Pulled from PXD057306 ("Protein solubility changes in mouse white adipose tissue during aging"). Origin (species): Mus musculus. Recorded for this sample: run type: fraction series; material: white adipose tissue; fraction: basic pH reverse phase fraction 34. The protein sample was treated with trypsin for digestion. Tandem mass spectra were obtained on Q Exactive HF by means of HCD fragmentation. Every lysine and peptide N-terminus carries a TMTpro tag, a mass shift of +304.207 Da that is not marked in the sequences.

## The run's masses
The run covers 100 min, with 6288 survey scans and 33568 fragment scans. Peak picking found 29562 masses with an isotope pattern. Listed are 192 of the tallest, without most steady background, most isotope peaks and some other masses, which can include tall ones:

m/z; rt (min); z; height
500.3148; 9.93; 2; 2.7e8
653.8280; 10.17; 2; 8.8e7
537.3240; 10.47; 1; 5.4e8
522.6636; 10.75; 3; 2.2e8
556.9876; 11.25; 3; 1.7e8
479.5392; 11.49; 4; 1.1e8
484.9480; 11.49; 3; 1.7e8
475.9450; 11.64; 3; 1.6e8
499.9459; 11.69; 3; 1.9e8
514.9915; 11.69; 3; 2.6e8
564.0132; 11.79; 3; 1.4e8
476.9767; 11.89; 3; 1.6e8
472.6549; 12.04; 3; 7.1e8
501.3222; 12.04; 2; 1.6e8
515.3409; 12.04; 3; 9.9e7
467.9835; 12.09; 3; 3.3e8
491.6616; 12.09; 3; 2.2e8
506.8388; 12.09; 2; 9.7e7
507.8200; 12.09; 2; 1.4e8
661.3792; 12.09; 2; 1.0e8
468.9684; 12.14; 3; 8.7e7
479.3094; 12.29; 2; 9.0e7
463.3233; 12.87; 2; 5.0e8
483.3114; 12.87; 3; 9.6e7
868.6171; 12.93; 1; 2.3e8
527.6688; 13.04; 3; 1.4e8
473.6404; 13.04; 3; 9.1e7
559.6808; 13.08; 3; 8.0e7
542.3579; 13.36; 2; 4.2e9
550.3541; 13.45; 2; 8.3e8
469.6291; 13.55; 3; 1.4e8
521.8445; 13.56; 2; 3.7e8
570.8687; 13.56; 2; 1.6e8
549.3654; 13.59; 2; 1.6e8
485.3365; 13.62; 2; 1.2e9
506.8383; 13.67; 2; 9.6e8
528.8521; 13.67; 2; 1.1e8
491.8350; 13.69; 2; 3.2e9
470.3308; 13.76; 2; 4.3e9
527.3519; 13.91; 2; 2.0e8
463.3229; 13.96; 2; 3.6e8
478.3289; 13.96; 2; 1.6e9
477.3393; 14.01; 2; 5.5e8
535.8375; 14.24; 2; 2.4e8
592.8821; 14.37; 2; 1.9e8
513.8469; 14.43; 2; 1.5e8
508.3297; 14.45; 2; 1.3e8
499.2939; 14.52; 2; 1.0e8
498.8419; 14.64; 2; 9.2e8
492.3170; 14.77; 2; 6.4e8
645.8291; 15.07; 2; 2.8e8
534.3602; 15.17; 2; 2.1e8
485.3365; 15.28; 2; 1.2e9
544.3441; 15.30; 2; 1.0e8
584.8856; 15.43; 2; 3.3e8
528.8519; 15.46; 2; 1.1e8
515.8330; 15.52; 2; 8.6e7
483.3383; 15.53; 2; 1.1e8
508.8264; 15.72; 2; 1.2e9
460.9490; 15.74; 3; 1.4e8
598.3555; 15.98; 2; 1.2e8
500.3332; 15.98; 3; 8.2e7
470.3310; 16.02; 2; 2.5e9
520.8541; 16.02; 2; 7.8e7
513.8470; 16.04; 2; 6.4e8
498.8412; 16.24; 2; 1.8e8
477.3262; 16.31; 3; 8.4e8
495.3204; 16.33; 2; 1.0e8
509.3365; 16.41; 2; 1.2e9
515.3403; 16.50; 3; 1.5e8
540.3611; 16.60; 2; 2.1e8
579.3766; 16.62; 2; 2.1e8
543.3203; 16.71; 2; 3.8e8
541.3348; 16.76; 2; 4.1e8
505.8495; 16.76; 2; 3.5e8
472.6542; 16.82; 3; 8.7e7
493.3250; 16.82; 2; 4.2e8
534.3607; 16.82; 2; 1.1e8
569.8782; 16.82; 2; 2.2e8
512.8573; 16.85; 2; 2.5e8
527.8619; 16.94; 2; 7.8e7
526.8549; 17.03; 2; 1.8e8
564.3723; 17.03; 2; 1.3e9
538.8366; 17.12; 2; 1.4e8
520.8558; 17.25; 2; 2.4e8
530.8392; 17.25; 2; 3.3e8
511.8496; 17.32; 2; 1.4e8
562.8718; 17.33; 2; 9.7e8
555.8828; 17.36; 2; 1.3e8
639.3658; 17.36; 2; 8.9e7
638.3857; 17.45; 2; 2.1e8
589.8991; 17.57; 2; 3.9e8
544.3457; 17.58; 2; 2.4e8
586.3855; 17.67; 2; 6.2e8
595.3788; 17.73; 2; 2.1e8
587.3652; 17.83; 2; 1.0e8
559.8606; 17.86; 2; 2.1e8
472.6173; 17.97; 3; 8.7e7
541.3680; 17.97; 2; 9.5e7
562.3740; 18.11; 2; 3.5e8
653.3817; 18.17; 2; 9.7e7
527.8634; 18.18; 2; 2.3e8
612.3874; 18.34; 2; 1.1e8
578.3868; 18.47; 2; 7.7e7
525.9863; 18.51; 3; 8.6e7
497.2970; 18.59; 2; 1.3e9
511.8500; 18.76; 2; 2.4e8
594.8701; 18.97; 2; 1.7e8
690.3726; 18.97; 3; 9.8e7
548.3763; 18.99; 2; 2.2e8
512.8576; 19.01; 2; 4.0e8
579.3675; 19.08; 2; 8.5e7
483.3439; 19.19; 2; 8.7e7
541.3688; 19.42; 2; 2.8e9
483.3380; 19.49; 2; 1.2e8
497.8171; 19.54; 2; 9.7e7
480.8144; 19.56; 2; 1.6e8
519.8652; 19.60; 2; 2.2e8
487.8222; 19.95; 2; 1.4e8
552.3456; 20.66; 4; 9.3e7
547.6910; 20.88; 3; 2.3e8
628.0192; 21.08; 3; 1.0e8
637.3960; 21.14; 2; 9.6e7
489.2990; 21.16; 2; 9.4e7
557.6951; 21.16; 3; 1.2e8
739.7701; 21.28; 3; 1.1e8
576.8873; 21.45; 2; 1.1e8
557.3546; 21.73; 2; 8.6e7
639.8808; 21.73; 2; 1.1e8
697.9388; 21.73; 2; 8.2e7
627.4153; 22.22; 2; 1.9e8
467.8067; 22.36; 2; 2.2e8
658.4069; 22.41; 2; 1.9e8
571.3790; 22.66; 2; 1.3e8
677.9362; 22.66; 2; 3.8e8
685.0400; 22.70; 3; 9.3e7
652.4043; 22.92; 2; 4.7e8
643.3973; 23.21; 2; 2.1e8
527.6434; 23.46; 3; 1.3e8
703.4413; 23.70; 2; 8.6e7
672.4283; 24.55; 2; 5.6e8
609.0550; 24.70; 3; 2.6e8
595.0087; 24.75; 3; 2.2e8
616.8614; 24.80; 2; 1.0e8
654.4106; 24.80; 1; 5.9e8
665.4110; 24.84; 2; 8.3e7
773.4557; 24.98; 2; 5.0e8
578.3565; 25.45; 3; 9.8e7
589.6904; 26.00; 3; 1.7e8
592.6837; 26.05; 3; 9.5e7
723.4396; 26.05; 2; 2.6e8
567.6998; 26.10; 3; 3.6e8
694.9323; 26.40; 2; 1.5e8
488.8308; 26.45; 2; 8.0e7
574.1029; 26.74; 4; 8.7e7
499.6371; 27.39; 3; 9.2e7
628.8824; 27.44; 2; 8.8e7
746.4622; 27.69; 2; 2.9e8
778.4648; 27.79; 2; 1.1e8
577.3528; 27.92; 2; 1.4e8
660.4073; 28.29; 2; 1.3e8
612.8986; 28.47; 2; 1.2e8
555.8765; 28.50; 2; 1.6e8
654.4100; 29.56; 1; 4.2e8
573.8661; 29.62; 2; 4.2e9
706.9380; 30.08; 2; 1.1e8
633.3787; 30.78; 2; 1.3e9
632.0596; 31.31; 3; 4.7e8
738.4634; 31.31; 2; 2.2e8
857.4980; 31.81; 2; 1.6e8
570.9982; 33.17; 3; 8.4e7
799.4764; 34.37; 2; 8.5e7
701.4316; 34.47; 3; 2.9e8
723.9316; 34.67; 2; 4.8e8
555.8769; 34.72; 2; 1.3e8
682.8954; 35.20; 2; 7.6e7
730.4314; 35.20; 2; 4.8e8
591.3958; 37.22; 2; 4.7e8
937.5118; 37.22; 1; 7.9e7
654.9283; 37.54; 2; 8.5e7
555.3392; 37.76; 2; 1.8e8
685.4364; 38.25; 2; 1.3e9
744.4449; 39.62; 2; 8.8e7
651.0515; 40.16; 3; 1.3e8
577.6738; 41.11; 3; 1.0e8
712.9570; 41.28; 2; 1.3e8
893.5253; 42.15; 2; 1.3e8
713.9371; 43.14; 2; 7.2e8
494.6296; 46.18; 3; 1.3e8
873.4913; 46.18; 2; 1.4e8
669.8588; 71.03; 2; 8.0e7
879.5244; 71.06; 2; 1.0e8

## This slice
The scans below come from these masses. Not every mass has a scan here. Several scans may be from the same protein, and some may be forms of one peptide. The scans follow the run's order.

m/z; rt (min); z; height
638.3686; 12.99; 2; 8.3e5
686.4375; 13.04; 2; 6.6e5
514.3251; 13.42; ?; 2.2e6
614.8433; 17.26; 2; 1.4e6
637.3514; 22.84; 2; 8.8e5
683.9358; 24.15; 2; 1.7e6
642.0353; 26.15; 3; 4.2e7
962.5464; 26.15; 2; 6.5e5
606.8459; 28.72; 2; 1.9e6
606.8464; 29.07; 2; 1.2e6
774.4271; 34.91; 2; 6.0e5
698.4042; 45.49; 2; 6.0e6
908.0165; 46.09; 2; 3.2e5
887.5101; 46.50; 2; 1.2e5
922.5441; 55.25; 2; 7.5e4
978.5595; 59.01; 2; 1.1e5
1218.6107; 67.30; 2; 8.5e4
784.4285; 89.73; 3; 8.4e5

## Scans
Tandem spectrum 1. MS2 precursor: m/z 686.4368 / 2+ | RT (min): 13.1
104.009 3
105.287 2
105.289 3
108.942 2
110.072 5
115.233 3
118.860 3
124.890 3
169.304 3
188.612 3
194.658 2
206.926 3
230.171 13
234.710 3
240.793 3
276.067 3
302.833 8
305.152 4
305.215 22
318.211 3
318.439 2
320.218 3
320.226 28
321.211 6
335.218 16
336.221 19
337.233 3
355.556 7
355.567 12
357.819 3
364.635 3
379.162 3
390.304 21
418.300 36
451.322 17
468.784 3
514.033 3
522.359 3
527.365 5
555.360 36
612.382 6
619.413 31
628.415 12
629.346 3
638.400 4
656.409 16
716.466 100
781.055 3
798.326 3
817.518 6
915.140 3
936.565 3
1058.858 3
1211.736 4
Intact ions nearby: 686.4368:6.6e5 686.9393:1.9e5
Match: IHTPPAK - confident
Source protein: Actin-related protein 10 (Actr10, Q9QZB7)
Ions assigned: 110.072 [imm. H], 305.215 [cleaved tag], 390.304 [a1], 418.300 [b1], 451.322 [y1], 468.784 [y6-H2O++], 522.359 [y2], 527.365 [a2], 555.360 [b2], 619.413 [y3], 628.415 [a3], 638.400 [b3-H2O], 656.409 [b3], 716.466 [y4], 817.518 [y5], 936.565 [y6-H2O]

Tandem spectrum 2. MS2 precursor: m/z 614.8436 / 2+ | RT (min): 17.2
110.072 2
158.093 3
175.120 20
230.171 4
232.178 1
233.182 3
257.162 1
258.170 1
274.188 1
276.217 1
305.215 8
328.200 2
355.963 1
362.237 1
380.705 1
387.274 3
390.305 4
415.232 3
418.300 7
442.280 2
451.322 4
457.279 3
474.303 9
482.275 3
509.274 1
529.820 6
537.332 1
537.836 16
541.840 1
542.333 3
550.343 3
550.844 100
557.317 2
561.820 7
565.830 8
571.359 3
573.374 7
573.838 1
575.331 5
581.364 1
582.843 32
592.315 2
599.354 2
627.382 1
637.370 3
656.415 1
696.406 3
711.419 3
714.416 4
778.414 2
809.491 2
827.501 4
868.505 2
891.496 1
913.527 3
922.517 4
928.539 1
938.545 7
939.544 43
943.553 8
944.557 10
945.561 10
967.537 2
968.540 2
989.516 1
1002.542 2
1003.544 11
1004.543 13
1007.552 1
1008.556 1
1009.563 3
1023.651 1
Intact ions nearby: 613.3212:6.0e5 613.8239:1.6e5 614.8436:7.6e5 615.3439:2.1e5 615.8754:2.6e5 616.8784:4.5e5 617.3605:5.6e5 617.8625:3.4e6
Match: GM(+15.99)M(+15.99)VSLVR - probable
Source protein: Collagen alpha-6(VI) chain (Col6a6, Q8C6K9)
Ions assigned: 158.093 [y1-NH3], 175.120 [y1], 257.162 [y2-NH3], 274.188 [y2], 305.215 [cleaved tag], 362.237 [b1], 387.274 [y3], 457.279 [y4-NH3], 474.303 [y4], 509.274 [b2], 573.374 [y5], 582.843 [precursor-CH4SO++], 592.315 [b3-CH4SO], 656.415 [y6-CH4SO], 778.414 [b5-CH4SO], 891.496 [b6-CH4SO]

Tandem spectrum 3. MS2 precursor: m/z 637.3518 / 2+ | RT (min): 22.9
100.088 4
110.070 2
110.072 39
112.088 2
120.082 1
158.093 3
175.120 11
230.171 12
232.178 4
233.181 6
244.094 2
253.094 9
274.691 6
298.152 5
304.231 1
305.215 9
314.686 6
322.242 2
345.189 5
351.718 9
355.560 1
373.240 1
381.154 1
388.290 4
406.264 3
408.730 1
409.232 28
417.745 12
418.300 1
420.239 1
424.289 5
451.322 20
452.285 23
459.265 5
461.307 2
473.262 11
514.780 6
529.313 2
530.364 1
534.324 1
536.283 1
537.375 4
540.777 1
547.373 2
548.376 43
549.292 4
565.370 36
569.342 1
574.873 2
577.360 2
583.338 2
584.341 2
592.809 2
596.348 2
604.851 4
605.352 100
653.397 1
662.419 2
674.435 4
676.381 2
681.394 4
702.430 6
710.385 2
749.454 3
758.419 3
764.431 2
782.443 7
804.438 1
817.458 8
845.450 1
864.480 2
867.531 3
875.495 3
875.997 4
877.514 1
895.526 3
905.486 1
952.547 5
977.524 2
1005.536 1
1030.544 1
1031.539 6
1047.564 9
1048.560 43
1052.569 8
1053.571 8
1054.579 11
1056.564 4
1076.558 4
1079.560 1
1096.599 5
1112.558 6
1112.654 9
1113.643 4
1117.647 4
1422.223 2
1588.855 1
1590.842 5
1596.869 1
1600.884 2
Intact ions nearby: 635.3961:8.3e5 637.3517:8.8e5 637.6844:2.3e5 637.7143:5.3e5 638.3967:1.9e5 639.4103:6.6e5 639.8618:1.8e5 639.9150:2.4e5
Match: TQFTIGM(+15.99)R - probable
Source protein: Collagen alpha-6(VI) chain (Col6a6, Q8C6K9)
Ions assigned: 112.088 [imm. R-NH3], 120.082 [imm. F], 158.093 [y1-NH3], 175.120 [y1], 305.215 [cleaved tag], 406.264 [b1], 529.313 [y5-CH4SO], 534.324 [b2], 605.352 [precursor-CH4SO++], 653.397 [a3], 676.381 [y6-CH4SO], 681.394 [b3], 764.431 [b4-H2O], 782.443 [b4], 804.438 [y7-CH4SO], 867.531 [a5], 877.514 [b5-H2O], 895.526 [b5], 952.547 [b6]

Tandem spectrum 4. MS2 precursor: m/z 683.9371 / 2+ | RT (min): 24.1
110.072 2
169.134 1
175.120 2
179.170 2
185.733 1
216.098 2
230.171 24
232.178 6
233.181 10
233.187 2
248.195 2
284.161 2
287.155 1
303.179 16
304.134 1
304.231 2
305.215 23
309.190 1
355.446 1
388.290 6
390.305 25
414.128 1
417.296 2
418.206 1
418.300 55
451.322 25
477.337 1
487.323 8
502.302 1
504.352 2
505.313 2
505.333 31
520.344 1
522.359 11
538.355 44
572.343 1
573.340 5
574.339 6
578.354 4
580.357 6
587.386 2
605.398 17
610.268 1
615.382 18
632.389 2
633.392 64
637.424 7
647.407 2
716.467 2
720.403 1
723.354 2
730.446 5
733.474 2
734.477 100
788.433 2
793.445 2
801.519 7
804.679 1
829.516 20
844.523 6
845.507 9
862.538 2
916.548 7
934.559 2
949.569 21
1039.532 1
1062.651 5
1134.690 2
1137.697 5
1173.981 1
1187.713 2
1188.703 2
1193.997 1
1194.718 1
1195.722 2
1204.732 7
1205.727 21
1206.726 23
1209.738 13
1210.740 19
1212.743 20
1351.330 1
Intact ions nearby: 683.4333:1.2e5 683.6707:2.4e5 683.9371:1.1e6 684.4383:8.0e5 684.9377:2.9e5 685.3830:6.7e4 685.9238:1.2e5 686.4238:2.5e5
Match: LSQPVSK - confident
Source protein: Supervillin (Svil, Q8K4L3) (or a close relative)
Ions assigned: 216.098 [int SQ], 284.161 [int PVS], 305.215 [cleaved tag], 390.305 [a1], 418.300 [b1], 451.322 [y1], 477.337 [a2], 487.323 [b2-H2O], 505.333 [b2], 520.344 [y2-H2O], 538.355 [y2], 605.398 [a3], 615.382 [b3-H2O], 633.392 [b3], 637.424 [y3], 716.467 [y4-H2O], 730.446 [b4], 734.477 [y4], 801.519 [a5], 829.516 [b5], 844.523 [y5-H2O], 845.507 [y5-NH3], 862.538 [y5], 916.548 [b6], 949.569 [y6]

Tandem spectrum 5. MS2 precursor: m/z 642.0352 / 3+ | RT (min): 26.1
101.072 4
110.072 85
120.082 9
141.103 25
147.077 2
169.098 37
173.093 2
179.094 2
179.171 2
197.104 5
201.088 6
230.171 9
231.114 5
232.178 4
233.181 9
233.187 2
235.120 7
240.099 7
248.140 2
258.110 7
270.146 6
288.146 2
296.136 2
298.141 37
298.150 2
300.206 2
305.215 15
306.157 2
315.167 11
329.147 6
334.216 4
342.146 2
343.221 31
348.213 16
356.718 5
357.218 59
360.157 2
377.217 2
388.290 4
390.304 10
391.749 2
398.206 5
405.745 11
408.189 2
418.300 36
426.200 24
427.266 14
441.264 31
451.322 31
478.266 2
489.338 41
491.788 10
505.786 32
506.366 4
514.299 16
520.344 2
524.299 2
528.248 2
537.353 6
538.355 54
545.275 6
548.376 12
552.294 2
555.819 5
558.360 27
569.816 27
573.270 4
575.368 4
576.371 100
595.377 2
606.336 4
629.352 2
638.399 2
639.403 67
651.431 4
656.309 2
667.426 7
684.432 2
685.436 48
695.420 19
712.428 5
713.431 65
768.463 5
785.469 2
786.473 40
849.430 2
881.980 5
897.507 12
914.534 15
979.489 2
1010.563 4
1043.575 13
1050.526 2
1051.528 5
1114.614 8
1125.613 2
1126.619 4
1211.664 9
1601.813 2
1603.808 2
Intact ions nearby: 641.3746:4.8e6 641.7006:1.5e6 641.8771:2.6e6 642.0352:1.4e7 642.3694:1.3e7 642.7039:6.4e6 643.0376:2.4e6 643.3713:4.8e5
Match: IASHPAEQFTSK - confident
Source protein: Collagen alpha-6(VI) chain (Col6a6, Q8C6K9)
Ions assigned: 101.072 [imm. Q], 110.072 [imm. H], 120.082 [imm. F], 141.103 [int PA-CO], 169.098 [int PA], 173.093 [int AE-CO], 201.088 [int AE], 235.120 [int HP], 240.099 [int EQ-H2O], 258.110 [int EQ], 296.136 [int ASH], 298.141 [int PAE], 305.215 [cleaved tag], 306.157 [int HPA], 329.147 [int AEQ], 348.213 [b4-H2O++], 357.218 [b4++], 390.304 [a1], 405.745 [b5++], 418.300 [b1], 426.200 [int PAEQ], 441.264 [b6++], 451.322 [y1], 489.338 [b2], 505.786 [b7++], 520.344 [y2-H2O], 538.355 [y2], 548.376 [a3], 558.360 [b3-H2O], 569.816 [b8++], 573.270 [int PAEQF], 576.371 [b3], 606.336 [y8++], 639.403 [y3], 685.436 [a4], 695.420 [b4-H2O], 713.431 [b4], 768.463 [y4-H2O], 786.473 [y4], 897.507 [y5-NH3], 914.534 [y5], 1010.563 [b7], 1043.575 [y6], 1114.614 [y7], 1211.664 [y8]

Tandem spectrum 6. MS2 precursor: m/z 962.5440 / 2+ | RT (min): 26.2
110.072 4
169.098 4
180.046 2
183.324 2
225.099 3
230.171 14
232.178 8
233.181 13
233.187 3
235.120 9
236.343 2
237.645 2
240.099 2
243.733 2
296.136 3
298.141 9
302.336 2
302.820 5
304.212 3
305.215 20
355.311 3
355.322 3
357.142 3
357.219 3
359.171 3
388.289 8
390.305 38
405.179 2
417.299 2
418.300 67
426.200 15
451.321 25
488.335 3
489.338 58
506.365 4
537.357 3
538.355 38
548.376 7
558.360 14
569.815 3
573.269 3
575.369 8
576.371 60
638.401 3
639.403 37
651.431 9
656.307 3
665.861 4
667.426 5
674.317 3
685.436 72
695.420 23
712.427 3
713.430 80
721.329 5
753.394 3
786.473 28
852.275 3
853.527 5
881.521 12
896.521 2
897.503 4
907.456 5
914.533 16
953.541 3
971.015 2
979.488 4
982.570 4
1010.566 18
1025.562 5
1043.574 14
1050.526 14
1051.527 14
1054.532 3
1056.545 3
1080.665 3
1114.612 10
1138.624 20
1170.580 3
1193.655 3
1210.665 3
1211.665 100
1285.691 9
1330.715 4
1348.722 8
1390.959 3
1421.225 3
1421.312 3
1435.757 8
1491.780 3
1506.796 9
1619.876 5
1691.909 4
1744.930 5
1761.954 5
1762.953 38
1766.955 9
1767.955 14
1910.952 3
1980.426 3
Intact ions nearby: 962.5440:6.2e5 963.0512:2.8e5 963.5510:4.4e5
Same neutral mass as scan 5, in a different charge state and at about the same time. Recurring here: scan 5's y1, y2, y3, y4, y5, y6, y7 and y8.
Match: IASHPAEQFTSK - probable
Source protein: Collagen alpha-6(VI) chain (Col6a6, Q8C6K9)
Ions assigned: 110.072 [imm. H], 169.098 [int PA], 225.099 [int SH], 235.120 [int HP], 296.136 [int ASH], 298.141 [int PAE], 305.215 [cleaved tag], 390.305 [a1], 405.179 [int EQF], 418.300 [b1], 426.200 [int PAEQ], 451.321 [y1], 489.338 [b2], 538.355 [y2], 548.376 [a3], 558.360 [b3-H2O], 569.815 [b8++], 573.269 [int PAEQF], 576.371 [b3], 639.403 [y3], 665.861 [y9-H2O++], 674.317 [int PAEQFT], 685.436 [a4], 695.420 [b4-H2O], 713.430 [b4], 786.473 [y4], 853.527 [a6], 881.521 [b6], 896.521 [y5-H2O], 897.503 [y5-NH3], 914.533 [y5], 953.541 [precursor-H2O++], 982.570 [a7], 1010.566 [b7], 1025.562 [y6-H2O], 1043.574 [y6], 1114.612 [y7], 1138.624 [b8], 1193.655 [y8-H2O], 1211.665 [y8], 1285.691 [b9], 1330.715 [y9-H2O], 1348.722 [y9], 1435.757 [y10], 1506.796 [y11]

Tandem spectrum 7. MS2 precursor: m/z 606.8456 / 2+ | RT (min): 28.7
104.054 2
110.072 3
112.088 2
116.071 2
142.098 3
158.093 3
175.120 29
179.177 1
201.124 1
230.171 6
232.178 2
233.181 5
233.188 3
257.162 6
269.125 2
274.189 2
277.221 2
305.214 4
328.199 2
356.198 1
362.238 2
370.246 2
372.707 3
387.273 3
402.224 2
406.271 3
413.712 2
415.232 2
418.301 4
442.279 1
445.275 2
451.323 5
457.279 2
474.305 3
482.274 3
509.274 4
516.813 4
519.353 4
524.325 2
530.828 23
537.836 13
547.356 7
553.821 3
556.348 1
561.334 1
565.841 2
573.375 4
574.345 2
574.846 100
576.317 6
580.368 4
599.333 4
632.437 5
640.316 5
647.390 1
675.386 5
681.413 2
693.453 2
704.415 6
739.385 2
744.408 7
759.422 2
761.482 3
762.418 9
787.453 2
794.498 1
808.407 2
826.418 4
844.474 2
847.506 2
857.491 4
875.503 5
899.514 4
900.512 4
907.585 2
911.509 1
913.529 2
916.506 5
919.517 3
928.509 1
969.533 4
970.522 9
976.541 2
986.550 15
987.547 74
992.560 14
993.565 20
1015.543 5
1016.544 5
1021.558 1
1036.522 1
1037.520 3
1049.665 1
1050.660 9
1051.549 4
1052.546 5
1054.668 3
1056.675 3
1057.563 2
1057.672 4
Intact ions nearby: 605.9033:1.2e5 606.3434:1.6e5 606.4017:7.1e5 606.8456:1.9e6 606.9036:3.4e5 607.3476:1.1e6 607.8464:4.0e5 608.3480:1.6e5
Compared with scan 2, this peptide measures about 16.00 Da lighter. Shared peaks include that scan's b1, b2, y1, y2, y3, y4 and y5.
Match: GM(+15.99)MVSLVR - probable
Source protein: Collagen alpha-6(VI) chain (Col6a6, Q8C6K9)
Ions assigned: 104.054 [imm. M], 112.088 [imm. R-NH3], 158.093 [y1-NH3], 175.120 [y1], 257.162 [y2-NH3], 274.189 [y2], 305.214 [cleaved tag], 362.238 [b1], 370.246 [y3-NH3], 387.273 [y3], 445.275 [b2-CH4SO], 457.279 [y4-NH3], 474.305 [y4], 509.274 [b2], 556.348 [y5-NH3], 573.375 [y5], 574.846 [precursor-CH4SO++], 576.317 [b3-CH4SO], 640.316 [b3], 675.386 [b4-CH4SO], 704.415 [y6], 739.385 [b4], 762.418 [b5-CH4SO], 787.453 [y7-CH4SO], 808.407 [b5-H2O], 826.418 [b5], 875.503 [b6-CH4SO]

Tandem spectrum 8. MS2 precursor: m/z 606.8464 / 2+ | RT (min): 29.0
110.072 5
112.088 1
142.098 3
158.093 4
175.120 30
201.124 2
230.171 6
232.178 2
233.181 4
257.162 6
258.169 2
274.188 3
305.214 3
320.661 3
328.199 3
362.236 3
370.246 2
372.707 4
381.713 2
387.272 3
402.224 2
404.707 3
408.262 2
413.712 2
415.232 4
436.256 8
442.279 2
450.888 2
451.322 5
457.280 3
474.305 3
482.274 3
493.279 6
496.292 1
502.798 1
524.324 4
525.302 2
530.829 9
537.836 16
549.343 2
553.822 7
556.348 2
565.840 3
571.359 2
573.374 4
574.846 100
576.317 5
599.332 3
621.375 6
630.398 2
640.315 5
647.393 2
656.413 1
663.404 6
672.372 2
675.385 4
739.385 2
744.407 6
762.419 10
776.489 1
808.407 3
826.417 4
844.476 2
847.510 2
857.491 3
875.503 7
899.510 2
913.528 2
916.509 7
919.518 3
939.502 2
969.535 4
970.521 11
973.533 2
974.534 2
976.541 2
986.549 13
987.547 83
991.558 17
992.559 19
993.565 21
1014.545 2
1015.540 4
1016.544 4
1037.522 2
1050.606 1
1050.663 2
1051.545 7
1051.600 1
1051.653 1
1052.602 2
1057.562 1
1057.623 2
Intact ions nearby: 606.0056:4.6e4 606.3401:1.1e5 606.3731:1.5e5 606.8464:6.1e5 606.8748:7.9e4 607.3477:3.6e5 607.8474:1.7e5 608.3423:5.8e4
The same precursor as scan 7 and at about the same time. A modification may sit on another residue here, which would move the fragments between the two sites. Recurring here: scan 7's b3, b4, b5, y1, y2, y3, y4 and y5.
Match: GMM(+15.99)VSLVR - probable
Source protein: Collagen alpha-6(VI) chain (Col6a6, Q8C6K9)
Ions assigned: 112.088 [imm. R-NH3], 158.093 [y1-NH3], 175.120 [y1], 257.162 [y2-NH3], 274.188 [y2], 305.214 [cleaved tag], 362.236 [b1], 370.246 [y3-NH3], 387.272 [y3], 457.280 [y4-NH3], 474.305 [y4], 493.279 [b2], 556.348 [y5-NH3], 573.374 [y5], 574.846 [precursor-CH4SO++], 576.317 [b3-CH4SO], 640.315 [b3], 656.413 [y6-CH4SO], 675.385 [b4-CH4SO], 739.385 [b4], 762.419 [b5-CH4SO], 808.407 [b5-H2O], 826.417 [b5], 875.503 [b6-CH4SO], 939.502 [b6]

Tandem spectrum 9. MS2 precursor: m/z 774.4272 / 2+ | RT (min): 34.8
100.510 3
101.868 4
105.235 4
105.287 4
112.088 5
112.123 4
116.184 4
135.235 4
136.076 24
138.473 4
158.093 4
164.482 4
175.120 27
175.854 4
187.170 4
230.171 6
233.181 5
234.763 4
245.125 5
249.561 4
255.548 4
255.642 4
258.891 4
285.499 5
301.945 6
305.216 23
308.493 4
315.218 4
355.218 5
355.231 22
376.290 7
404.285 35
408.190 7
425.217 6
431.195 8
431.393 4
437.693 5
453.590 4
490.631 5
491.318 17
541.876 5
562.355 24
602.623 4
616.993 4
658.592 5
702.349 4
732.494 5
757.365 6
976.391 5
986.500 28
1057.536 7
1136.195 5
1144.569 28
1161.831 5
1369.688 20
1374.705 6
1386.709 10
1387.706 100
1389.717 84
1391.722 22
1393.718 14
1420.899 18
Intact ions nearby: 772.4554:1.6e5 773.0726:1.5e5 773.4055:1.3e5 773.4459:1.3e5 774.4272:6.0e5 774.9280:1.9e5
Match: VSAPTYSIYSR - confident
Source protein: Ciliary microtubule associated protein 1B (Cimap1b, Q5M8M2)
Ions assigned: 112.088 [imm. R-NH3], 136.076 [imm. Y], 158.093 [y1-NH3], 175.120 [y1], 245.125 [y2-NH3], 305.216 [cleaved tag], 376.290 [a1], 404.285 [b1], 408.190 [y3-NH3], 425.217 [y3], 491.318 [b2], 562.355 [b3], 986.500 [y8], 1057.536 [y9], 1144.569 [y10]

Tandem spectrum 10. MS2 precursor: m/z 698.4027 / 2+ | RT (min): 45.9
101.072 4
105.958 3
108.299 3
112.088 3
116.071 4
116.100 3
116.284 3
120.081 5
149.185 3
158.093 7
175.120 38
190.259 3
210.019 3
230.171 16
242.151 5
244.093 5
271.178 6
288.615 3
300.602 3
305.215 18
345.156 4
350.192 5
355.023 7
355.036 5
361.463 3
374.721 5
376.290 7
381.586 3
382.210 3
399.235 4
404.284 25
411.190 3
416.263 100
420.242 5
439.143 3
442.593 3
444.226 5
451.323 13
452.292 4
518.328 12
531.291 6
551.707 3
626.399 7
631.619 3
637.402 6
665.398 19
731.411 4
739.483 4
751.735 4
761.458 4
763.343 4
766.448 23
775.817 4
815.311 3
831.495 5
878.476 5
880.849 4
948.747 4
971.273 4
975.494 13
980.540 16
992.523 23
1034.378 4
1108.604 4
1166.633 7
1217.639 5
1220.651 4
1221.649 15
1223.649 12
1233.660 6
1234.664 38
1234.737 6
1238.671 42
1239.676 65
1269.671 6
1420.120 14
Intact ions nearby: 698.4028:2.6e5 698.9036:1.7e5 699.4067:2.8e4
Match: VNFTVDQIR - confident
Source protein: Elongation factor 2 (Eef2, P58252)
Ions assigned: 101.072 [imm. Q], 112.088 [imm. R-NH3], 120.081 [imm. F], 158.093 [y1-NH3], 175.120 [y1], 242.151 [int QI], 244.093 [int DQ], 271.178 [y2-NH3], 305.215 [cleaved tag], 376.290 [a1], 399.235 [y3-NH3], 404.284 [b1], 416.263 [y3], 518.328 [b2], 531.291 [y4], 637.402 [a3], 665.398 [b3], 731.411 [y6], 766.448 [b4], 878.476 [y7], 975.494 [y8-NH3], 980.540 [b6], 992.523 [y8], 1108.604 [b7]

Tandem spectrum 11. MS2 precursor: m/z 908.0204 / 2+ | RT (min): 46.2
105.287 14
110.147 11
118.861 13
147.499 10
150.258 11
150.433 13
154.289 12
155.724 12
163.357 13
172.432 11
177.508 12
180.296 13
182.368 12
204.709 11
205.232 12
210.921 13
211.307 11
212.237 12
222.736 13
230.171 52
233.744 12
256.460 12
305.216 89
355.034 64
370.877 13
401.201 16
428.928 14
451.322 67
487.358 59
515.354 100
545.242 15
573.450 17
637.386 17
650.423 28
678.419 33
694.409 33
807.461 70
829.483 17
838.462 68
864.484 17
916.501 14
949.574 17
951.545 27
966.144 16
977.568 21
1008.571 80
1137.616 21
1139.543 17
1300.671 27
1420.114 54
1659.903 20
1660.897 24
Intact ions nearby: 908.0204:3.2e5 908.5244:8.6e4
Match: PLYEGLGSGGEK - confident
Source protein: Actin-related protein 10 (Actr10, Q9QZB7)
Ions assigned: 305.216 [cleaved tag], 451.322 [y1], 487.358 [a2], 515.354 [b2], 637.386 [y3], 650.423 [a3], 678.419 [b3], 694.409 [y4], 807.461 [b4], 838.462 [y6], 864.484 [b5], 949.574 [a6], 951.545 [y7], 977.568 [b6], 1008.571 [y8], 1137.616 [y9], 1300.671 [y10]

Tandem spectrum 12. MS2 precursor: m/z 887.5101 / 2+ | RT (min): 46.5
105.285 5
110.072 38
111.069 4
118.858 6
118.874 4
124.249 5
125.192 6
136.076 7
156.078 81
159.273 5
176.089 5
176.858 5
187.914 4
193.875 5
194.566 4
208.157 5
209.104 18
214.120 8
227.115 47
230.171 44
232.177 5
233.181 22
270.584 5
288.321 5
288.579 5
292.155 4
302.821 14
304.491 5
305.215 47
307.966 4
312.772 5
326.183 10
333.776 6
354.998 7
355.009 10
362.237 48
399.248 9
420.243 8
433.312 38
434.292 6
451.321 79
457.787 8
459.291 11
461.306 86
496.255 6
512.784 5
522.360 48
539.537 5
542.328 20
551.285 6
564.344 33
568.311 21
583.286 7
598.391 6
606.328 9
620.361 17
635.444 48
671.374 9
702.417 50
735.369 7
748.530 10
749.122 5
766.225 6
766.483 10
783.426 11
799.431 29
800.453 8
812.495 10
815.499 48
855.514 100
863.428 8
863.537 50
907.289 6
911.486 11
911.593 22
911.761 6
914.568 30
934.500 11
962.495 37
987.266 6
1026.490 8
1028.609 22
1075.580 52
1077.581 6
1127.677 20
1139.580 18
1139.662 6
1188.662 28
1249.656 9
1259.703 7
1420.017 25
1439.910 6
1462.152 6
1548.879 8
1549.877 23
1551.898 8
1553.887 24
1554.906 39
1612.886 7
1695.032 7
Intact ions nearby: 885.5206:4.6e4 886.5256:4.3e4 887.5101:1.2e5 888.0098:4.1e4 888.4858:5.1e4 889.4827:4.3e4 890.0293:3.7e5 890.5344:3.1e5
Match: DTVYQPPAFK - probable
Source protein: NFAT activation molecule 1 (Nfam1, Q8R4V1)
Ions assigned: 136.076 [imm. Y], 305.215 [cleaved tag], 420.243 [b1], 433.312 [y1-H2O], 434.292 [y1-NH3], 451.321 [y1], 598.391 [y2], 620.361 [b3], 766.483 [y4], 783.426 [b4], 863.537 [y5], 911.486 [b5]
Probable co-eluting peptide: PGM(+15.99)EQYLLAK [z=2] - 459.291 [b2], 522.360 [y2], 606.328 [b3], 635.444 [y3], 735.369 [b4], 748.530 [y4], 863.428 [b5], 911.593 [y5], 1026.490 [b6], 1139.580 [b7]

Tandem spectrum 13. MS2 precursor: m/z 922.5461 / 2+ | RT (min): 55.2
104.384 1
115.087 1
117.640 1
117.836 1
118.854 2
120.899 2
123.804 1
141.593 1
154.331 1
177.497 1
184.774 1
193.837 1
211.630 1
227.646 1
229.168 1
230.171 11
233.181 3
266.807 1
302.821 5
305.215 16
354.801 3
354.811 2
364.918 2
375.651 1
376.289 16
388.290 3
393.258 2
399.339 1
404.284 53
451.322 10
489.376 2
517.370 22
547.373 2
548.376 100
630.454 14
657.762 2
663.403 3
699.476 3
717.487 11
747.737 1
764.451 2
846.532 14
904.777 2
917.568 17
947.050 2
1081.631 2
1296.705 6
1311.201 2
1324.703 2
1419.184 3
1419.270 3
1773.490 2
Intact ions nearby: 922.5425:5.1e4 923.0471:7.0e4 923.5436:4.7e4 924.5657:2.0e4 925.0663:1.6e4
Match: VILSEAYTDPK - confident
Source protein: Tumor necrosis factor receptor type 1-associated DEATH domain protein (Tradd, Q3U0V2)
Ions assigned: 305.215 [cleaved tag], 376.289 [a1], 404.284 [b1], 451.322 [y1], 489.376 [a2], 517.370 [b2], 548.376 [y2], 630.454 [b3], 663.403 [y3], 699.476 [b4-H2O], 717.487 [b4], 764.451 [y4], 846.532 [b5], 917.568 [b6], 1296.705 [b9]

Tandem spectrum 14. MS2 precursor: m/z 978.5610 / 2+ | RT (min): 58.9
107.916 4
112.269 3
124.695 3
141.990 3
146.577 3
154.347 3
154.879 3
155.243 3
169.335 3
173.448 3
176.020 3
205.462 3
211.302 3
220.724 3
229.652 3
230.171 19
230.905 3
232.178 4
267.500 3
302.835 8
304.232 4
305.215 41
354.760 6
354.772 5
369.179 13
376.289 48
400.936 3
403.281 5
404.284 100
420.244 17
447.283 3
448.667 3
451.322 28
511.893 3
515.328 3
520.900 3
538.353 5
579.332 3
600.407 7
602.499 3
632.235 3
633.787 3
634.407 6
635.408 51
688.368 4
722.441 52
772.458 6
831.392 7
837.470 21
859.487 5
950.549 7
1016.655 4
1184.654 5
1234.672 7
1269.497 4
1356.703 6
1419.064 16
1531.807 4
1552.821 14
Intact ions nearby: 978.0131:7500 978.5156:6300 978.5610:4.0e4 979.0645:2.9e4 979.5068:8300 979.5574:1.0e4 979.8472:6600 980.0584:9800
Match: VPVGDSFLDSPSK - confident
Source protein: Supervillin (Svil, Q8K4L3)
Ions assigned: 305.215 [cleaved tag], 369.179 [int PVGD], 376.289 [a1], 404.284 [b1], 451.322 [y1], 538.353 [y2], 600.407 [b3], 635.408 [y3], 722.441 [y4], 772.458 [b5], 837.470 [y5], 859.487 [b6], 950.549 [y6], 1184.654 [y8], 1234.672 [b9], 1356.703 [y10], 1552.821 [y12]

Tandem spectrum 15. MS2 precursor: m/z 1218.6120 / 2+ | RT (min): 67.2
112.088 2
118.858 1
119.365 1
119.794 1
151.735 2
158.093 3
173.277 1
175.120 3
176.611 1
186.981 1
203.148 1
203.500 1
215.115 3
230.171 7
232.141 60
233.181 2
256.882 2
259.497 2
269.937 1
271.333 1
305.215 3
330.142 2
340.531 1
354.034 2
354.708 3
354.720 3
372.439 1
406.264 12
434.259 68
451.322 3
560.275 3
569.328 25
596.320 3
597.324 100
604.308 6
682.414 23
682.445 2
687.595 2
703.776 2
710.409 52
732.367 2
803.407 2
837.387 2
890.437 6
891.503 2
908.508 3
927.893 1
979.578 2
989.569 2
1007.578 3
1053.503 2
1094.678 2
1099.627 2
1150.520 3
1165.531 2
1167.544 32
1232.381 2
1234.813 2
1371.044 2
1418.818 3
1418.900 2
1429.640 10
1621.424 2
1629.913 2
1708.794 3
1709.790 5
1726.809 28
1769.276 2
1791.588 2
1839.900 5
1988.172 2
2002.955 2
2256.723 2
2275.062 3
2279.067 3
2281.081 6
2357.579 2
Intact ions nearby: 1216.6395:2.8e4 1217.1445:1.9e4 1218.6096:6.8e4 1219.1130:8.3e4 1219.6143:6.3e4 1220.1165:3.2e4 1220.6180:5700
Match: EYIPTVFDNYSAQSAVDGR - confident
Source protein: Rho-related GTP-binding protein RhoG (Rhog, P84096)
Ions assigned: 112.088 [imm. R-NH3], 158.093 [y1-NH3], 175.120 [y1], 215.115 [y2-NH3], 232.141 [y2], 305.215 [cleaved tag], 330.142 [y3-NH3], 406.264 [a1], 434.259 [b1], 560.275 [int PTVFD], 569.328 [a2], 597.324 [b2], 604.308 [y6], 682.414 [a3], 710.409 [b3], 732.367 [y7], 803.407 [y8], 890.437 [y9], 908.508 [b5], 979.578 [a6], 989.569 [b6-H2O], 1007.578 [b6], 1053.503 [y10], 1150.520 [y11-NH3], 1167.544 [y11], 1429.640 [y13], 1708.794 [y16-H2O], 1709.790 [y16-NH3], 1726.809 [y16], 1839.900 [y17], 2002.955 [y18]

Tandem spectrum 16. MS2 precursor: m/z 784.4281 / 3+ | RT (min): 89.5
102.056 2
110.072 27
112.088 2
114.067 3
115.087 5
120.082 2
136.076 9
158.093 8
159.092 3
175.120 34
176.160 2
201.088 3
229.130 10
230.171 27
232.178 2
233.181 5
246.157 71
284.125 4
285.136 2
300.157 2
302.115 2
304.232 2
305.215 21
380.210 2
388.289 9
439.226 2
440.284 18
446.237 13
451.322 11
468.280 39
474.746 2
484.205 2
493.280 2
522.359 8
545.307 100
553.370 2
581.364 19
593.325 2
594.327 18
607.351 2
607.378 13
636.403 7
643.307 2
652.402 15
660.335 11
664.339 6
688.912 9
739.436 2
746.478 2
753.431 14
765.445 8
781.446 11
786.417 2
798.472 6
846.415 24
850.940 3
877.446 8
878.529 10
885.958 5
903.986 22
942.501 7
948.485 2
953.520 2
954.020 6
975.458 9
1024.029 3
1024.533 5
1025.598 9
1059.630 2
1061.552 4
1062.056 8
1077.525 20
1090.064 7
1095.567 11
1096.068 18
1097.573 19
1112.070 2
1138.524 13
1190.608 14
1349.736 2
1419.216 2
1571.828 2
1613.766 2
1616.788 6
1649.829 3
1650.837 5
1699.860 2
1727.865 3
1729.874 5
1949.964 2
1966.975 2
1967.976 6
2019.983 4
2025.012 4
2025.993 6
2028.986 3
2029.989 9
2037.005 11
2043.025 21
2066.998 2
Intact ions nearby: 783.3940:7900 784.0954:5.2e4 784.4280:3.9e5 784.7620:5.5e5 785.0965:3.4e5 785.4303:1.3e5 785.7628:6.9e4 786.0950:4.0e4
Match: YLAEKYEWDVAEAR - confident
Source protein: Elongation factor 2 (Eef2, P58252)
Ions assigned: 102.056 [imm. E], 112.088 [imm. R-NH3], 136.076 [imm. Y], 158.093 [y1-NH3], 159.092 [imm. W], 175.120 [y1], 201.088 [int AE], 229.130 [y2-NH3], 246.157 [y2], 300.157 [int VAE], 302.115 [int WD], 305.215 [cleaved tag], 440.284 [a1], 446.237 [y4], 468.280 [b1], 545.307 [y5], 553.370 [a2], 581.364 [b2], 607.378 [b5++], 643.307 [y6-NH3], 652.402 [b3], 660.335 [y6], 688.912 [b6++], 746.478 [int LAEK], 753.431 [b7++], 781.446 [b4], 846.415 [y7], 877.446 [y12-NH3++], 885.958 [y12++], 903.986 [b9++], 942.501 [y13++], 953.520 [b10++], 975.458 [y8], 1138.524 [y9], 1699.860 [y11]

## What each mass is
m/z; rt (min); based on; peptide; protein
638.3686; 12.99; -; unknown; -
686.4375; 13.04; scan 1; IHTPPAK; Actr10
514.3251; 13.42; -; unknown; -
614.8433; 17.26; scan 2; GM(+15.99)M(+15.99)VSLVR; Col6a6
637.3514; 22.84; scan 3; TQFTIGM(+15.99)R; Col6a6
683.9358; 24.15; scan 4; LSQPVSK; Svil (or a close relative)
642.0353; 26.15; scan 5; IASHPAEQFTSK; Col6a6
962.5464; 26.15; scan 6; IASHPAEQFTSK; Col6a6
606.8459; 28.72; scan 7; GM(+15.99)MVSLVR; Col6a6
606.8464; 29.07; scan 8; GMM(+15.99)VSLVR; Col6a6
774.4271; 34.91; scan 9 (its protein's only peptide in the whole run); VSAPTYSIYSR; Cimap1b (rests on one peptide)
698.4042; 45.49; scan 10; VNFTVDQIR; Eef2
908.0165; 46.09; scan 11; PLYEGLGSGGEK; Actr10
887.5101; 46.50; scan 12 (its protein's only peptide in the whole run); DTVYQPPAFK; Nfam1 (rests on one peptide)
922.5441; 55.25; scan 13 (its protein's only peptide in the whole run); VILSEAYTDPK; Tradd (rests on one peptide)
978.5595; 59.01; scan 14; VPVGDSFLDSPSK; Svil
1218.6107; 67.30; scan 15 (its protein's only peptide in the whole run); EYIPTVFDNYSAQSAVDGR; Rhog (rests on one peptide)
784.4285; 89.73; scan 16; YLAEKYEWDVAEAR; Eef2

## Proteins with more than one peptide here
- Scans 1 and 11: 2 peptides of Actin-related protein 10 (Actr10, Q9QZB7). These scans cover residues 2-13 and 343-349 of its 417 residues.
- Scans 2, 3, 5, 6, 7 and 8: 3 peptides of Collagen alpha-6(VI) chain (Col6a6, Q8C6K9). These scans cover residues 377-388, 1357-1364 and 1777-1784 of its 2265 residues.
- Scans 4 and 14: 2 peptides of Supervillin (Svil, Q8K4L3). These scans cover residues 784-790 and 1068-1080 of its 2170 residues. 1 of the peptides could also come from a close relative.
- Scans 10 and 16: 2 peptides of Elongation factor 2 (Eef2, P58252). These scans cover residues 2-10 and 634-647 of its 858 residues.